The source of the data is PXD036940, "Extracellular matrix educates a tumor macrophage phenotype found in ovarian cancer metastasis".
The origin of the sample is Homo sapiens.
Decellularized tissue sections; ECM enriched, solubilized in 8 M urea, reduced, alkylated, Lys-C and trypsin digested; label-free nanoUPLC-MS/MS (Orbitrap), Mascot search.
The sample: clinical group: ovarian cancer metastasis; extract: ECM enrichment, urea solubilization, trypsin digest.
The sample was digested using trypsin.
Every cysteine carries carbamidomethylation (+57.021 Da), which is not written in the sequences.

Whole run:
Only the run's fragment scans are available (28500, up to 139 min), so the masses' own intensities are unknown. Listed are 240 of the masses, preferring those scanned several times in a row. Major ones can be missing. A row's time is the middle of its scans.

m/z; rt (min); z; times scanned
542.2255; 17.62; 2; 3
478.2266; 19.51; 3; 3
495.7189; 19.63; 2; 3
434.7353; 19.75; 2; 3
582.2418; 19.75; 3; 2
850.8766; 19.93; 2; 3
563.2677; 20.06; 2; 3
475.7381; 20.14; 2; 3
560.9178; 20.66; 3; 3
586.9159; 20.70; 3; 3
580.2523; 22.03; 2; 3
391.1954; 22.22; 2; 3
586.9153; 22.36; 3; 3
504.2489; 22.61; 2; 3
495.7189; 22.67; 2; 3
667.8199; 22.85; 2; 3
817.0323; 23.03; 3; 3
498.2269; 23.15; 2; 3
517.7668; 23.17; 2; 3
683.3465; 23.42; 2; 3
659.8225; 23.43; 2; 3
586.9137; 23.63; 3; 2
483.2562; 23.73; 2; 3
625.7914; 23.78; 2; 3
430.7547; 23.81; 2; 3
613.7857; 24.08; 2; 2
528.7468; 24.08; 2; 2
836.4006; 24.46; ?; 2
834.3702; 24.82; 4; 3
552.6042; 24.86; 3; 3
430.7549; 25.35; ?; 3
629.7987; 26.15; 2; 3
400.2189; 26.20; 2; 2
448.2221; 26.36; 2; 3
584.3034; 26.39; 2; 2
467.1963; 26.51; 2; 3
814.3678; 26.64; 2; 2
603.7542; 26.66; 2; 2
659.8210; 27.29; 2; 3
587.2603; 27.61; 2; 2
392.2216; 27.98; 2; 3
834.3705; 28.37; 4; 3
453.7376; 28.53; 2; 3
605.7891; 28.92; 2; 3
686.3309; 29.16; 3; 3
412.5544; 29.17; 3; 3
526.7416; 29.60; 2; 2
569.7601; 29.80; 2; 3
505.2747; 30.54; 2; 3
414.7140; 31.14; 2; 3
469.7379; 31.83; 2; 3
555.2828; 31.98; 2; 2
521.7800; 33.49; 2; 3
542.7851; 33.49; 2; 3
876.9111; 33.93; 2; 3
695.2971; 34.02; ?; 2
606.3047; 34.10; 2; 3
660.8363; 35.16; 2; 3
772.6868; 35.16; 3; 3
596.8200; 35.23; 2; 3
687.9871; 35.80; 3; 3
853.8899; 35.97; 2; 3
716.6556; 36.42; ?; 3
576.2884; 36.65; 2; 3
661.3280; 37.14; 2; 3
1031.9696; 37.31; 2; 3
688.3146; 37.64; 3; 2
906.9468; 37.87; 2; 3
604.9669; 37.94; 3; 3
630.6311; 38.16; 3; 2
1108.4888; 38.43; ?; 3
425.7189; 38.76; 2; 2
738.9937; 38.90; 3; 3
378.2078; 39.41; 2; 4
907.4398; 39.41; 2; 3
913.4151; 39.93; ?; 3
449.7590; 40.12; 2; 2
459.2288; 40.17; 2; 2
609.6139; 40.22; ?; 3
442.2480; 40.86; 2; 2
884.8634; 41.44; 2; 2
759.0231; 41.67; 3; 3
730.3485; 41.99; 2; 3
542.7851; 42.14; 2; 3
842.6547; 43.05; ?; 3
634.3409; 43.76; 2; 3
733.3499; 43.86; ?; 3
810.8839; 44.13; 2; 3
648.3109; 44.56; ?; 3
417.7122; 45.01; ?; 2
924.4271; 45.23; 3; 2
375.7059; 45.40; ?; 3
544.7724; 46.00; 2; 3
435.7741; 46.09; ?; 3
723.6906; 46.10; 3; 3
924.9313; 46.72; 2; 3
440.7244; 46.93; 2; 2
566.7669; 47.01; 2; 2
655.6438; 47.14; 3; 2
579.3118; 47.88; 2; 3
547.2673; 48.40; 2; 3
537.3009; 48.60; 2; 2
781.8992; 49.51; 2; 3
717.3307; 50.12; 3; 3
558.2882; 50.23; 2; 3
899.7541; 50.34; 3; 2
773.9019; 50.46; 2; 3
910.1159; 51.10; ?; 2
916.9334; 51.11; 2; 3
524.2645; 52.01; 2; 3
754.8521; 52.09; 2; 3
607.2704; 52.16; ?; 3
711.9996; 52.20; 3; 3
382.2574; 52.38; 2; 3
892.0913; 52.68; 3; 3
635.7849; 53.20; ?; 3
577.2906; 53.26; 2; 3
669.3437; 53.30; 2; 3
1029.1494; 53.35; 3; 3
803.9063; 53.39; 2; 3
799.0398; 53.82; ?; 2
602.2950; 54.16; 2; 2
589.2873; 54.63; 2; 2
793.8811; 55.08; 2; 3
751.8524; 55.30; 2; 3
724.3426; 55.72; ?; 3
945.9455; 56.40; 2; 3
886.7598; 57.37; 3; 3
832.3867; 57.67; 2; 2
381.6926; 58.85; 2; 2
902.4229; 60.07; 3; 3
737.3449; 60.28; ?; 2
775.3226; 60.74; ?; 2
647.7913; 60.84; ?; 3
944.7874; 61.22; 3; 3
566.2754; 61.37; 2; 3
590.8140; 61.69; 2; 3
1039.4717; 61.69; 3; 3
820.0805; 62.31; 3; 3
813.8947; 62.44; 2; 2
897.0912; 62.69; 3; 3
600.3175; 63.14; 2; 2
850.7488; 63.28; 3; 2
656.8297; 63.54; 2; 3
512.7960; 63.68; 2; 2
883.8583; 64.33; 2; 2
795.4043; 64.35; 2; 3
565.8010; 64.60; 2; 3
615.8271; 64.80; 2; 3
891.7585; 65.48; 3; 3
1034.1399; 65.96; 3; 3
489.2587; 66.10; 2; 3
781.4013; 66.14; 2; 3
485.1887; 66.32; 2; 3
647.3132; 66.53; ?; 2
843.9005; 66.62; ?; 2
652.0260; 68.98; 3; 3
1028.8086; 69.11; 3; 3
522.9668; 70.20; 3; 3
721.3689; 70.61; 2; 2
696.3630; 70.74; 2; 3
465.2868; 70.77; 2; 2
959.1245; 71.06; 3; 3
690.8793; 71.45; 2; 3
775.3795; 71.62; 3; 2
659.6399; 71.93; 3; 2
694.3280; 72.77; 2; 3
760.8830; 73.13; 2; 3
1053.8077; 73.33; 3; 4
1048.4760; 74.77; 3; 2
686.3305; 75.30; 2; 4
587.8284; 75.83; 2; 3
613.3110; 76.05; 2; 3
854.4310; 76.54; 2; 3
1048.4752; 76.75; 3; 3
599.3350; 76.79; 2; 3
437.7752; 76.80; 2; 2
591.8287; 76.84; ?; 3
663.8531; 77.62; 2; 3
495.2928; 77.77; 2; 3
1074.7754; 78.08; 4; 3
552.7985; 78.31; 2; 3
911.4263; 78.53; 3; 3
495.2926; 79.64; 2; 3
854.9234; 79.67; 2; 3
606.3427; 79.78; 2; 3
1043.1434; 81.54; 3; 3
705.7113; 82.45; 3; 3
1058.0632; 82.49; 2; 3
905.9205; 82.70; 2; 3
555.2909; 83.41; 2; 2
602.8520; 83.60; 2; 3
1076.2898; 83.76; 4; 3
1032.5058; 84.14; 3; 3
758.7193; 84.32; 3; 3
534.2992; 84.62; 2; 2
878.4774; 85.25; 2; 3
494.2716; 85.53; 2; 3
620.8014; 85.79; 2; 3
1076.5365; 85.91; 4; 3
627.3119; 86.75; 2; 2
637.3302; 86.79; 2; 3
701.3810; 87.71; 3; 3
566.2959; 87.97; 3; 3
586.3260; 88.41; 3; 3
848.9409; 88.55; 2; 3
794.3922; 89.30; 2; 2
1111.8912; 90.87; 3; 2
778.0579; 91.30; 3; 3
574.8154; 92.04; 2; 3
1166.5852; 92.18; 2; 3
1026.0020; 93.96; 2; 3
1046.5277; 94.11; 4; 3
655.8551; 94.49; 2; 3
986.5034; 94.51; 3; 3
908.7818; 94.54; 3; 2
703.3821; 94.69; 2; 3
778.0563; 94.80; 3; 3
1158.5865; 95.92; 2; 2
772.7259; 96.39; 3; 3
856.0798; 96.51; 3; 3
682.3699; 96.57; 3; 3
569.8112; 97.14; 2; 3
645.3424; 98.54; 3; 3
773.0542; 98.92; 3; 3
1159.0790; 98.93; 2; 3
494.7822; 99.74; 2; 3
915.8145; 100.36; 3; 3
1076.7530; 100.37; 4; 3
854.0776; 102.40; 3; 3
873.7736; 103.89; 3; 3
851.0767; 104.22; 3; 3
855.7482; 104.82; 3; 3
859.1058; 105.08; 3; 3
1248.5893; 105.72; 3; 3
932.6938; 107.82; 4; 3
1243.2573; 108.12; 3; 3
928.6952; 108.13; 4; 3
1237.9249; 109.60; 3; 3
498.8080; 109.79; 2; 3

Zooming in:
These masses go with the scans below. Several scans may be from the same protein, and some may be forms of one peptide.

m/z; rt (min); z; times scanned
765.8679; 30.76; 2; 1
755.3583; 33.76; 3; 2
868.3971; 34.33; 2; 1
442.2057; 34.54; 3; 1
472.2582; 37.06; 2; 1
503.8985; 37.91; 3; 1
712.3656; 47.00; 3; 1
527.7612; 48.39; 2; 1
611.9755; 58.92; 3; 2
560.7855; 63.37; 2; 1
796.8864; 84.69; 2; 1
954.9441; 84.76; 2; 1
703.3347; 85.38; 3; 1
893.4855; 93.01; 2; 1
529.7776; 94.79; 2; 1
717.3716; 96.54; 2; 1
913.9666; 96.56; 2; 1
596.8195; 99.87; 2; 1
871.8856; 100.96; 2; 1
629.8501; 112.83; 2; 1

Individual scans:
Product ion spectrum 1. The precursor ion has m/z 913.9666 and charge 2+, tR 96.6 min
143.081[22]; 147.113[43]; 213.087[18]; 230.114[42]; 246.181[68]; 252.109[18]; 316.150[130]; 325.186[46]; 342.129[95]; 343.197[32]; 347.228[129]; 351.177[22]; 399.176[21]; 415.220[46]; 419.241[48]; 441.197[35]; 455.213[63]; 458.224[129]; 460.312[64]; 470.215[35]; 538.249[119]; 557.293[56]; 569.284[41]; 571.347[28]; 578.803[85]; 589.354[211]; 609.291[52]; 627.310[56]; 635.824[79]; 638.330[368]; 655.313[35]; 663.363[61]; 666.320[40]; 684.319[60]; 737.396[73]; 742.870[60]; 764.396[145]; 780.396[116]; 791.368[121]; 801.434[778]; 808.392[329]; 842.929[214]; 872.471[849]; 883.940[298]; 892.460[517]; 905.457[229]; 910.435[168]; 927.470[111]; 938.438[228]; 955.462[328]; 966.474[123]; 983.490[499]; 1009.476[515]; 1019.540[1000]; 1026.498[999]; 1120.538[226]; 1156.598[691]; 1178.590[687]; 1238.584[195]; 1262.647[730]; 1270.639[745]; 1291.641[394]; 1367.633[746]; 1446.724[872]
ID: [Carbamyl]-VSLDVNHFAPDELTVK - 0.70; else other - 0.30
Ions assigned:
143.08 b1
147.11 y1
213.09 int(PD)
230.11 b2
246.18 y2
252.11 int(NH)
316.15 int(SLD)
325.19 b3-H2O
342.13 int(PDE)
343.20 b3
347.23 y3
351.18 int(VNH)
399.18 int(NHF)
415.22 int(SLDV)
455.21 int(PDEL)
458.22 b4
460.31 y4
470.22 int(NHFA)
557.29 b5
571.35 y5-H2O
578.80 y10(2+)
589.35 y5
627.31 y11-NH3(2+)
635.82 y11(2+)
684.32 b12(2+)
742.87 y13(2+)
780.40 a7
801.43 y7
808.39 b7
842.93 y15(2+)
872.47 y8
905.46 p-NH3(2+)
927.47 a8
938.44 b8-NH3
955.46 b8
1009.48 b9-NH3
1019.54 y9
1026.50 b9
1156.60 y10
1238.58 b11
1270.64 y11

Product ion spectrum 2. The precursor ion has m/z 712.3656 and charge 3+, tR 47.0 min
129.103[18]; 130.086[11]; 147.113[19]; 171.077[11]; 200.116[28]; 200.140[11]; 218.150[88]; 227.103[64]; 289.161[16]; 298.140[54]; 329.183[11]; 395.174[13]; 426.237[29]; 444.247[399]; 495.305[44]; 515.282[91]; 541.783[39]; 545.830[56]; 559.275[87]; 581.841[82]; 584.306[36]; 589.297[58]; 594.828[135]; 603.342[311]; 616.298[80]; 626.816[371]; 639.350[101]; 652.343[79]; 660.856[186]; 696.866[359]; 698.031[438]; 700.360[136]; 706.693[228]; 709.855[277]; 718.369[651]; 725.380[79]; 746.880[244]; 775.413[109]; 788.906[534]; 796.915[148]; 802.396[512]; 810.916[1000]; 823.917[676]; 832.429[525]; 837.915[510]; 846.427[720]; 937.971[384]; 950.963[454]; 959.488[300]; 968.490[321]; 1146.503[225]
ID: [Carbamyl]-RPLRPQVVTDDDGQAPEAK - 0.70; else other - 0.30
Ions assigned:
129.10 y1-H2O
130.09 y1-NH3
147.11 y1
200.12 b1
200.14 y2-H2O
218.15 y2
227.10 int(PE)
298.14 int(APE)
329.18 y3-H2O
426.24 y4-H2O
444.25 y4
495.31 b8(2+)
515.28 y5
545.83 b9(2+)
594.83 b10-NH3(2+)
603.34 b10(2+)
652.34 b11-NH3(2+)
660.86 b11(2+)
700.36 y7
706.69 p-NH3(3+)
709.86 b12-NH3(2+)
718.37 b12(2+)
746.88 b13(2+)
802.40 b14-NH3(2+)
810.92 b14(2+)
837.92 b15-NH3(2+)
846.43 b15(2+)
950.96 b17-NH3(2+)
968.49 y18(2+)
1146.50 y11

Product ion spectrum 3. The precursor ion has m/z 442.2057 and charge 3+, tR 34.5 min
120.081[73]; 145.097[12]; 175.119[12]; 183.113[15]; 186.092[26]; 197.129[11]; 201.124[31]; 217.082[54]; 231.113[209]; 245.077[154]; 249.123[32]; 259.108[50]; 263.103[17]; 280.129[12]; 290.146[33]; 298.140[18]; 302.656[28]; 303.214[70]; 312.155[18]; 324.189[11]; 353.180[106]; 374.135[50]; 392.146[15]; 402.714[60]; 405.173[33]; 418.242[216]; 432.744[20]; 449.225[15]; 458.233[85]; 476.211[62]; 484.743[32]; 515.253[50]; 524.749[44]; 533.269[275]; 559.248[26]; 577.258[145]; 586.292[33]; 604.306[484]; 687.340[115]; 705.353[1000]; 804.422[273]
ID: EFDEVTADDRK - 0.99
Ions assigned:
120.08 imm(F)
183.11 int(VT-H2O)
201.12 int(VT)
217.08 int(DE-CO)
245.08 int(DE)
249.12 a2
259.11 b2-H2O
263.10 int(FD)
302.66 y5(2+)
303.21 y2
353.18 y6(2+)
374.14 b3-H2O
392.15 b3
402.71 y7(2+)
418.24 y3
458.23 y8-H2O(2+)
515.25 y4-H2O
524.75 y9(2+)
533.27 y4
586.29 y5-H2O
604.31 y5
687.34 y6-H2O
705.35 y6
804.42 y7

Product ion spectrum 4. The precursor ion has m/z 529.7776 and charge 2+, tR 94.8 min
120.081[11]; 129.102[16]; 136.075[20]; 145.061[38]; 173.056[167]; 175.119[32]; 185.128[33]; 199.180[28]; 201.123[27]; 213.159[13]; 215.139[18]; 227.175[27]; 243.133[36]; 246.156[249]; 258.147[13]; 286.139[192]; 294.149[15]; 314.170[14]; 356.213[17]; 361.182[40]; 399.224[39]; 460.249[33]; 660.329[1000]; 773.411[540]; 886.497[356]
ID: [Carbamyl]-ELLEAVDAR - 0.90
Ions assigned:
145.06 a1
173.06 b1
175.12 y1
199.18 int(LL-CO)
215.14 int(LE-CO)
227.18 int(LL)
243.13 int(LE)
246.16 y2
258.15 a2
286.14 b2
314.17 int(LEA)
361.18 y3
399.22 b3
460.25 y4
660.33 y6
773.41 y7
886.50 y8

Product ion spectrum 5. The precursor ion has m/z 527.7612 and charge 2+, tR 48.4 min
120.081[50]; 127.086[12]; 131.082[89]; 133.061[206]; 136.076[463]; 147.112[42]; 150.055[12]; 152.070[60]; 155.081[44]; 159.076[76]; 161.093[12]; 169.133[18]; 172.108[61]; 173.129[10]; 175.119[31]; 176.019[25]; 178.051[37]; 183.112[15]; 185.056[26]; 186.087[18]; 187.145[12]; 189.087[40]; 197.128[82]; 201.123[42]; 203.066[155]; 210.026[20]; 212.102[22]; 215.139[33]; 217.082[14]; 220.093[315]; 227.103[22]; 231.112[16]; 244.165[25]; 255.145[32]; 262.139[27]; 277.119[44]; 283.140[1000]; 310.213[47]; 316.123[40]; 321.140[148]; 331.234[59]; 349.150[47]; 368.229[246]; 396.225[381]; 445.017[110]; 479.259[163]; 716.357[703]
ID: no peptide assigned

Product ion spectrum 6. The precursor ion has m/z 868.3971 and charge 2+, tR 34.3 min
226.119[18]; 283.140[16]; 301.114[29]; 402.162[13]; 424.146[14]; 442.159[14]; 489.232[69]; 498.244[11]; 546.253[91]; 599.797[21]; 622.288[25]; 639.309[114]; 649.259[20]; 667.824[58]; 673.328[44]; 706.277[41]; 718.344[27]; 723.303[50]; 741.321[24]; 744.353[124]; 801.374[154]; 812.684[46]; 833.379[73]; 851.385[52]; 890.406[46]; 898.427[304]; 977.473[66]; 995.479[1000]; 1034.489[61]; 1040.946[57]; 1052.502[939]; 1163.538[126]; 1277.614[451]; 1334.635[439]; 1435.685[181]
ID: NGETGPQGPPGPTGP[Oxidation]GGDK - 0.70; else other - 0.30
Ions assigned:
226.12 int(PQ)
283.14 int(GPQ)
301.11 b3
402.16 b4
442.16 b5-NH3
489.23 y5
498.24 y11(2+)
546.25 y6
639.31 y14(2+)
667.82 y15(2+)
718.34 y16(2+)
723.30 b8-H2O
741.32 b8
744.35 y8
801.37 y9
898.43 y10
977.47 y11-H2O
995.48 y11
1034.49 y12-H2O
1052.50 y12
1163.54 y13-NH3
1277.61 y14
1334.64 y15
1435.69 y16

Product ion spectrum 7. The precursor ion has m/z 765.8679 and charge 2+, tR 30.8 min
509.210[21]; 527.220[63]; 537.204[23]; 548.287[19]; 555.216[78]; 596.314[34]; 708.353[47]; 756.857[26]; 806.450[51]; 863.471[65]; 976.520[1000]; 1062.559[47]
ID: DGTSGHP[Oxidation]GPIGPP[Oxidation]GPR - 0.35; else other - 0.65
Ions assigned:
527.22 a6
537.20 b6-H2O
555.22 b6
596.31 y6
708.35 y15(2+)
756.86 p-H2O(2+)
806.45 y8
863.47 y9
976.52 y10

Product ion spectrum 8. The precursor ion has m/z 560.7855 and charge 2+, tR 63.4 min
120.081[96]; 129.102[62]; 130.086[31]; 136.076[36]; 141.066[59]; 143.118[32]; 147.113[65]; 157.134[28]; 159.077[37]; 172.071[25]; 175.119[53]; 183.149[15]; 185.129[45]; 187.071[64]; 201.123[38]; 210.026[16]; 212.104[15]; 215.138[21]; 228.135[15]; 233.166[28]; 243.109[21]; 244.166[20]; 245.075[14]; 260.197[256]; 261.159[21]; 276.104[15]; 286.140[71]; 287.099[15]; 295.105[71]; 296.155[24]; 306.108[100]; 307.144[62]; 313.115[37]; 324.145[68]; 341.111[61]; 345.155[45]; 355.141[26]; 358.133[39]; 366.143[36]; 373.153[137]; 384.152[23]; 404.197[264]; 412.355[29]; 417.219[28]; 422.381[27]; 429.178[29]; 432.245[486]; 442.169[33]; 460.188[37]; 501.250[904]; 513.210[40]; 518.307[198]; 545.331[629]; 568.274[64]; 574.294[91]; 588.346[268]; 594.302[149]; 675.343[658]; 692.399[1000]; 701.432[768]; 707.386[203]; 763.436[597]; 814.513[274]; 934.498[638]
ID: ADGNAFIGDIK - 0.99
Ions assigned:
120.08 imm(F)
129.10 y1-H2O
130.09 y1-NH3
147.11 y1
159.08 a2
172.07 int(GN)
187.07 b2
233.17 int(FI-CO)
243.11 int(GNA)
260.20 y2
261.16 int(FI)
286.14 int(IGD)
287.10 int(DGN)
341.11 b4-NH3
358.13 b4
432.25 y4
545.33 y5
692.40 y6
763.44 y7
934.50 y9

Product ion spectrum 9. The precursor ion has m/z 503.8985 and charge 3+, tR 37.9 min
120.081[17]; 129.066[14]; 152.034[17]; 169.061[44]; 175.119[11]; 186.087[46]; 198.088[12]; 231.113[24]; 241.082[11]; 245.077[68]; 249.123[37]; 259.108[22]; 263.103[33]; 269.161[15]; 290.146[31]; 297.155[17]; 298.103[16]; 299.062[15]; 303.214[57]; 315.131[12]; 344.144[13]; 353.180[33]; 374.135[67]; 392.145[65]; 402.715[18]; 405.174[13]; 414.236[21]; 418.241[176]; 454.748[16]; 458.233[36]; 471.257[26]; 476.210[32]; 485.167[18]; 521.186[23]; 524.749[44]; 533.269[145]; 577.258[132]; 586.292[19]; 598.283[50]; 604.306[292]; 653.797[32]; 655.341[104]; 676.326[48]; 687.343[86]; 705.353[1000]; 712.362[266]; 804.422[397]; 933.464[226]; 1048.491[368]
Compared with scan 3, the neutral mass is about 185.08 Da heavier. The peaks in common include scan 3's y3, y4, y5, y6, y6(2+), y7, y7(2+) and y9(2+).
ID: GQEFDEVTADDRK - 0.99
Ions assigned:
120.08 imm(F)
169.06 b2-NH3
186.09 b2
245.08 int(DE)
263.10 int(FD)
298.10 b3-NH3
303.21 y2
315.13 b3
344.14 int(DEV)
353.18 y6(2+)
374.14 int(EFD-H2O)
392.15 int(EFD)
402.72 y7(2+)
405.17 int(QEF)
418.24 y3
458.23 y8-H2O(2+)
521.19 int(EFDE)
524.75 y9(2+)
533.27 y4
586.29 y5-H2O
598.28 y10(2+)
604.31 y5
653.80 y11-H2O(2+)
687.34 y6-H2O
705.35 y6
804.42 y7
933.46 y8
1048.49 y9

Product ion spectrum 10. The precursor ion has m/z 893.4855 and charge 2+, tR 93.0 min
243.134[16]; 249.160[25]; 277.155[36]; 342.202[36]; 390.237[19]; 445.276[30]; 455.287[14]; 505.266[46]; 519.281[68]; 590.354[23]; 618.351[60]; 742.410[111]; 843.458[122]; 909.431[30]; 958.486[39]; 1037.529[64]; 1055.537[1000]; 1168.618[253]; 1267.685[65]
ID: YIIEVIPDTPAEAGGLK - 0.99
Ions assigned:
243.13 int(IE)
249.16 a2
277.16 b2
342.20 int(IEV)
390.24 b3
445.28 y5
455.29 int(IIEV)
519.28 b4
590.35 a5
618.35 b5
742.41 y8
843.46 y9
958.49 y10
1037.53 y11-H2O
1055.54 y11
1168.62 y12
1267.69 y13

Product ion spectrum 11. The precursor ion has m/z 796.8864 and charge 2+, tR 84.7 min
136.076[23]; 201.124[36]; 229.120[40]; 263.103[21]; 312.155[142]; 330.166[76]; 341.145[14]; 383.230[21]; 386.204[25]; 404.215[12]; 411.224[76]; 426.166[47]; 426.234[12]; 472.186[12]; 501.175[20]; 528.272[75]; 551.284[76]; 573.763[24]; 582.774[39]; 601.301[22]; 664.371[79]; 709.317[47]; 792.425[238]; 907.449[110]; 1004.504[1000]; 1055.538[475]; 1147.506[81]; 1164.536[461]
ID: N[Deamidated]LTVCPDGALFEQK - 0.90
Ions assigned:
201.12 a2
229.12 b2
312.16 b3-H2O
330.17 b3
341.15 int(PDGA)
386.20 y3-H2O
404.22 y3
411.22 b4-H2O
472.19 int(VCPD)
551.28 y4
573.76 y10-H2O(2+)
582.77 y10(2+)
601.30 int(PDGALF)
664.37 y5
792.43 y7
907.45 y8
1004.50 y9
1147.51 y10-NH3
1164.54 y10

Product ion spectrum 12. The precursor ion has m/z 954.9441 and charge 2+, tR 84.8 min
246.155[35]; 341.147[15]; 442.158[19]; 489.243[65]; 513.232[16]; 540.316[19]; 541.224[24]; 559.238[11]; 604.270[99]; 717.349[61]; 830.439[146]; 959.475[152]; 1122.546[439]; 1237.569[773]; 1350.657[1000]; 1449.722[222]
ID: AEDGSVIDYELIDQDAR - 0.99
Ions assigned:
246.16 y2
442.16 b5-H2O
489.24 y4
541.22 b6-H2O
559.24 b6
604.27 y5
717.35 y6
830.44 y7
959.48 y8
1122.55 y9
1237.57 y10
1350.66 y11
1449.72 y12

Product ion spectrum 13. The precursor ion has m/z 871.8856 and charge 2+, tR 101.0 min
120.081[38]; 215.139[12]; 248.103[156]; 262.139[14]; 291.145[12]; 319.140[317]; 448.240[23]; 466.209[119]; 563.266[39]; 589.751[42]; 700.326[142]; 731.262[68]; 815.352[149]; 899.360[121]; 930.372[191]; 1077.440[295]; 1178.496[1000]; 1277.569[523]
ID: [Carbamyl]-GFAFVTFDDHDSVDK - 0.85; else other - 0.15
Ions assigned:
120.08 imm(F)
248.10 b2
262.14 y2
291.15 a3
319.14 b3
448.24 y4
466.21 b4
563.27 y5
589.75 y10(2+)
700.33 y6
815.35 y7
930.37 y8
1077.44 y9
1178.50 y10
1277.57 y11

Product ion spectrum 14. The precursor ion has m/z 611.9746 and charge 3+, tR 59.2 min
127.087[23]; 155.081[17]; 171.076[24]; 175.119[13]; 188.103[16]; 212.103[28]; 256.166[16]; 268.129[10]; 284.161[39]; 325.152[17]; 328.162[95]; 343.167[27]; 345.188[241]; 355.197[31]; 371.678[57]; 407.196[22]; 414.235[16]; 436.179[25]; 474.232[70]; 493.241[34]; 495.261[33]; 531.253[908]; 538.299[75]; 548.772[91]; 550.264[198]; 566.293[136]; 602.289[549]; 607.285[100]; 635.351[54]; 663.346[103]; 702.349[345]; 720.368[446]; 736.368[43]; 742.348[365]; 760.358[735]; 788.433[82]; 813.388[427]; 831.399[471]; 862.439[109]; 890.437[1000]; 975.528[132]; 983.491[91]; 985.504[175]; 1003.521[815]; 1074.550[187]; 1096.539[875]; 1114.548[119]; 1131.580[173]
ID: GPP[Oxidation]GPQGLP[Oxidation]GLAGTAGEP[Oxidation]GR - 0.70; else GP[Oxidation]PGPQGLP[Oxidation]GLAGTAGEP[Oxidation]GR - 0.05; else other - 0.25
The site of the modification is ambiguous.
Ions assigned (top candidate):
127.09 a2
155.08 b2
171.08 int(P[Oxidation]G)
175.12 y1
268.13 b3
284.16 int(GLP[Oxidation])
325.15 b4
328.16 y3-NH3
343.17 y7-H2O(2+)
345.19 y3
355.20 int(P[Oxidation]GLA)
371.68 y8-H2O(2+)
407.20 y9-H2O(2+)
474.23 y4
493.24 int(PP[Oxidation]GPQ)
531.25 y5
548.77 y12-H2O(2+)
550.26 b6
566.29 int(P[Oxidation]GPQGL)
602.29 y6
607.29 b7
720.37 b8
742.35 y8-H2O
760.36 y8
813.39 y9-H2O
831.40 y9
862.44 a10
890.44 b10
975.53 a11
983.49 y11-H2O
985.50 b11-H2O
1003.52 b11
1074.55 b12
1096.54 y12-H2O
1114.55 y12
1131.58 b13

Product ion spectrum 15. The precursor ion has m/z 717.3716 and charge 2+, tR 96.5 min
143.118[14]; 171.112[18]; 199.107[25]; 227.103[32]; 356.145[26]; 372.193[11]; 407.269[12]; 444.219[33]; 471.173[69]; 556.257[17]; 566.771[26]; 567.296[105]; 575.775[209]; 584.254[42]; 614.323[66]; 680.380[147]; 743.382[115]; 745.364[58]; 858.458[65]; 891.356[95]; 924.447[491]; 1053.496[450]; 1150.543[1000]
ID: GLIPEEDICFIK - 0.99
Ions assigned:
143.12 a2
171.11 b2
199.11 int(PE-CO)
227.10 int(PE)
356.15 int(PEE)
407.27 y3
471.17 int(PEED)
566.77 y9-H2O(2+)
567.30 y4
575.78 y9(2+)
584.25 int(PEEDI)
680.38 y5
924.45 y7
1053.50 y8
1150.54 y9

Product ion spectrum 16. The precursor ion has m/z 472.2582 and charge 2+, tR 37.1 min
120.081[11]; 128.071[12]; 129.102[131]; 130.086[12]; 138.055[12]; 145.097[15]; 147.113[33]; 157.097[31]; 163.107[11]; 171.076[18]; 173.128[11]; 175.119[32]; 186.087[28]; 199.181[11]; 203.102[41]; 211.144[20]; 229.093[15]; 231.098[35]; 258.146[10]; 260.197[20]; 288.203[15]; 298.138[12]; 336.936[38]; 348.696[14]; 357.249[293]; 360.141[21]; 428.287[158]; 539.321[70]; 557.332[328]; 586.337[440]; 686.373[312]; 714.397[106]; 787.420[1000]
ID: GVTEEAPLK - 0.99
Ions assigned:
129.10 a2
130.09 y1-NH3
147.11 y1
157.10 b2
203.10 int(TE-CO)
211.14 int(PL)
231.10 int(TE)
258.15 b3
260.20 y2
298.14 int(EAP)
357.25 y3
360.14 int(TEE)
428.29 y4
539.32 y5-H2O
557.33 y5
686.37 y6
787.42 y7

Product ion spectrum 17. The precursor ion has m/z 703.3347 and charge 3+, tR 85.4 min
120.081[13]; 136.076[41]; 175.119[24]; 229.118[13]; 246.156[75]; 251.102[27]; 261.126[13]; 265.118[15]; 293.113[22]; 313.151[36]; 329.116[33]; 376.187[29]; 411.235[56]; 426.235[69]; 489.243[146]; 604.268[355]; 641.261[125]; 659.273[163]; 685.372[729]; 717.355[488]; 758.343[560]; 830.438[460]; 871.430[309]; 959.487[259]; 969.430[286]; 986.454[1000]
Compared with scan 12, the neutral mass is about 199.11 Da heavier. The peaks in common include scan 12's y2, y4, y5, y6, y7 and y8. Shifted by that mass: scan 12's b6 to 758.34 (b7 here).
ID: [Carbamyl]-RAEDGSVIDYELIDQDAR - 0.70; else other - 0.30
Ions assigned:
136.08 imm(Y)
175.12 y1
229.12 int(ID)
246.16 y2
265.12 int(YE-CO)
293.11 int(YE)
489.24 y4
604.27 y5
641.26 b6-H2O
659.27 b6
717.36 y6
758.34 b7
830.44 y7
871.43 b8
959.49 y8
969.43 b9-NH3
986.45 b9

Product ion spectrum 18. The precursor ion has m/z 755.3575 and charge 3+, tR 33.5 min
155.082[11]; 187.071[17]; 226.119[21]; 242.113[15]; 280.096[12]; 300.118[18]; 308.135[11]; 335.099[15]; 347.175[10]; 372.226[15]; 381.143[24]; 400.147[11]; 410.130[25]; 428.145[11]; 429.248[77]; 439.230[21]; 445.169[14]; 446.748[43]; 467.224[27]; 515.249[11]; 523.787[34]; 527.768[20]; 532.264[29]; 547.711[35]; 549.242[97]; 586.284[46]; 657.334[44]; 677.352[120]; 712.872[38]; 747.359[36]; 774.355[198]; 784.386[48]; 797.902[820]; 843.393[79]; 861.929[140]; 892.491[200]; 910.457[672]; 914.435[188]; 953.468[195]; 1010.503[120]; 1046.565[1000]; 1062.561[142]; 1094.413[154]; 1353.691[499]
ID: GENGSPGAP[Oxidation]GAP[Oxidation]GHPGPP[Oxidation]GPVGPAGK - 0.35; else other - 0.65
Ions assigned:
155.08 int(PG)
187.07 b2
226.12 int(PGA)
242.11 int(GSP)
308.14 int(P[Oxidation]GH)
372.23 y4
428.15 b5-NH3
429.25 y5
445.17 b5
446.75 y10(2+)
467.22 int(PGAP[Oxidation]GA)
523.79 y12(2+)
549.24 int(P[Oxidation]GAP[Oxidation]GH)
677.35 y15(2+)
712.87 y16(2+)
797.90 y18(2+)
861.93 y20(2+)
892.49 y10
910.46 y21(2+)
1046.57 y12
1353.69 y15

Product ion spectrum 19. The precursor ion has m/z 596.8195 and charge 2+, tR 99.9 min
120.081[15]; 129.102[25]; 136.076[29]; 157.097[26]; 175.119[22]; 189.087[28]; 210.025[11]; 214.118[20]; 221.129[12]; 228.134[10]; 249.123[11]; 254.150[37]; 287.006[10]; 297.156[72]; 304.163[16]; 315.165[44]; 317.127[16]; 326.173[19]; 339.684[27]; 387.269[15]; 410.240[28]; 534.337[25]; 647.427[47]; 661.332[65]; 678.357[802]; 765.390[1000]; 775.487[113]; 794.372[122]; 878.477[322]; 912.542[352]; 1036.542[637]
ID: [Carbamyl]-LGTLSPAFSTR - 0.85; else other - 0.15
Ions assigned:
120.08 imm(F)
129.10 a1
157.10 b1
175.12 y1
189.09 int(ST)
214.12 b2
297.16 b3-H2O
315.17 b3
339.68 y6(2+)
410.24 b4-H2O
661.33 y6-NH3
678.36 y6
765.39 y7
878.48 y8
1036.54 y10

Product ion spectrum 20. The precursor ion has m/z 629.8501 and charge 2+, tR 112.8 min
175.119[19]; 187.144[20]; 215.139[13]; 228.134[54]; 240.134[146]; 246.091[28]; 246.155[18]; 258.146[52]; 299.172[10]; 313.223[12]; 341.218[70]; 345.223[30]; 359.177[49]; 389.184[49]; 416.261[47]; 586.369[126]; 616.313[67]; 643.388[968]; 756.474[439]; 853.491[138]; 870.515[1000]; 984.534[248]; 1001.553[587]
ID: [Carbamyl]-TLMNLGGLAVAR - 0.85; else other - 0.15
Ions assigned:
175.12 y1
228.13 int(NL)
240.13 b2-H2O
246.09 int(MN)
246.16 y2
258.15 b2
299.17 int(GGLA)
341.22 int(LGGL)
345.22 y3
359.18 int(LMN)
389.18 b3
416.26 y4
586.37 y6
616.31 b5
643.39 y7
756.47 y8
853.49 y9-NH3
870.52 y9
984.53 y10-NH3
1001.55 y10

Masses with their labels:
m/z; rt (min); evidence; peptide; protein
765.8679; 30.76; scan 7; DGTSGHP[Oxidation]GPIGPP[Oxidation]GPR (only a guess); COL3A1, if the peptide is right
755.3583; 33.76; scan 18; GENGSPGAP[Oxidation]GAP[Oxidation]GHPGPP[Oxidation]GPVGPAGK (only a guess); COL3A1, if the peptide is right
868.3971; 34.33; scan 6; NGETGPQGPPGPTGP[Oxidation]GGDK (uncertain); COL3A1, if the peptide is right
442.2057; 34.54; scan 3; EFDEVTADDRK; FABP4
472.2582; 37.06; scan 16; GVTEEAPLK; SERPINA1
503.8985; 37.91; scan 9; GQEFDEVTADDRK; FABP4
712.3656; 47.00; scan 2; [Carbamyl]-RPLRPQVVTDDDGQAPEAK (uncertain); APMAP, if the peptide is right
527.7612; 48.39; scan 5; unknown; -
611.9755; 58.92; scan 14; GPP[Oxidation]GPQGLP[Oxidation]GLAGTAGEP[Oxidation]GR (uncertain); COL3A1, if the peptide is right
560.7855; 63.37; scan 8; ADGNAFIGDIK; ITIH1
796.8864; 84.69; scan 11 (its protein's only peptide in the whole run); N[Deamidated]LTVCPDGALFEQK; ATP1B3 (rests on one peptide)
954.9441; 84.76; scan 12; AEDGSVIDYELIDQDAR; ANXA2
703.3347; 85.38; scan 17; [Carbamyl]-RAEDGSVIDYELIDQDAR (uncertain); ANXA2, if the peptide is right
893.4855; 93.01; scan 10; YIIEVIPDTPAEAGGLK; HTRA1
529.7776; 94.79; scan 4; [Carbamyl]-ELLEAVDAR; PML
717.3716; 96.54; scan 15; GLIPEEDICFIK; SAMHD1
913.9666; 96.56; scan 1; [Carbamyl]-VSLDVNHFAPDELTVK (uncertain); HSPB1, if the peptide is right
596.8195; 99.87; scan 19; [Carbamyl]-LGTLSPAFSTR; SND1
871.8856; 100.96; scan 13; [Carbamyl]-GFAFVTFDDHDSVDK; HNRNPA1 (or a close relative)
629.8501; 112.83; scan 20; [Carbamyl]-TLMNLGGLAVAR; TAGLN2

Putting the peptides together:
- Scans 3 and 9: 2 peptides of Fatty acid-binding protein, adipocyte (FABP4, P15090). These scans cover residues 68-80 of its 132 residues.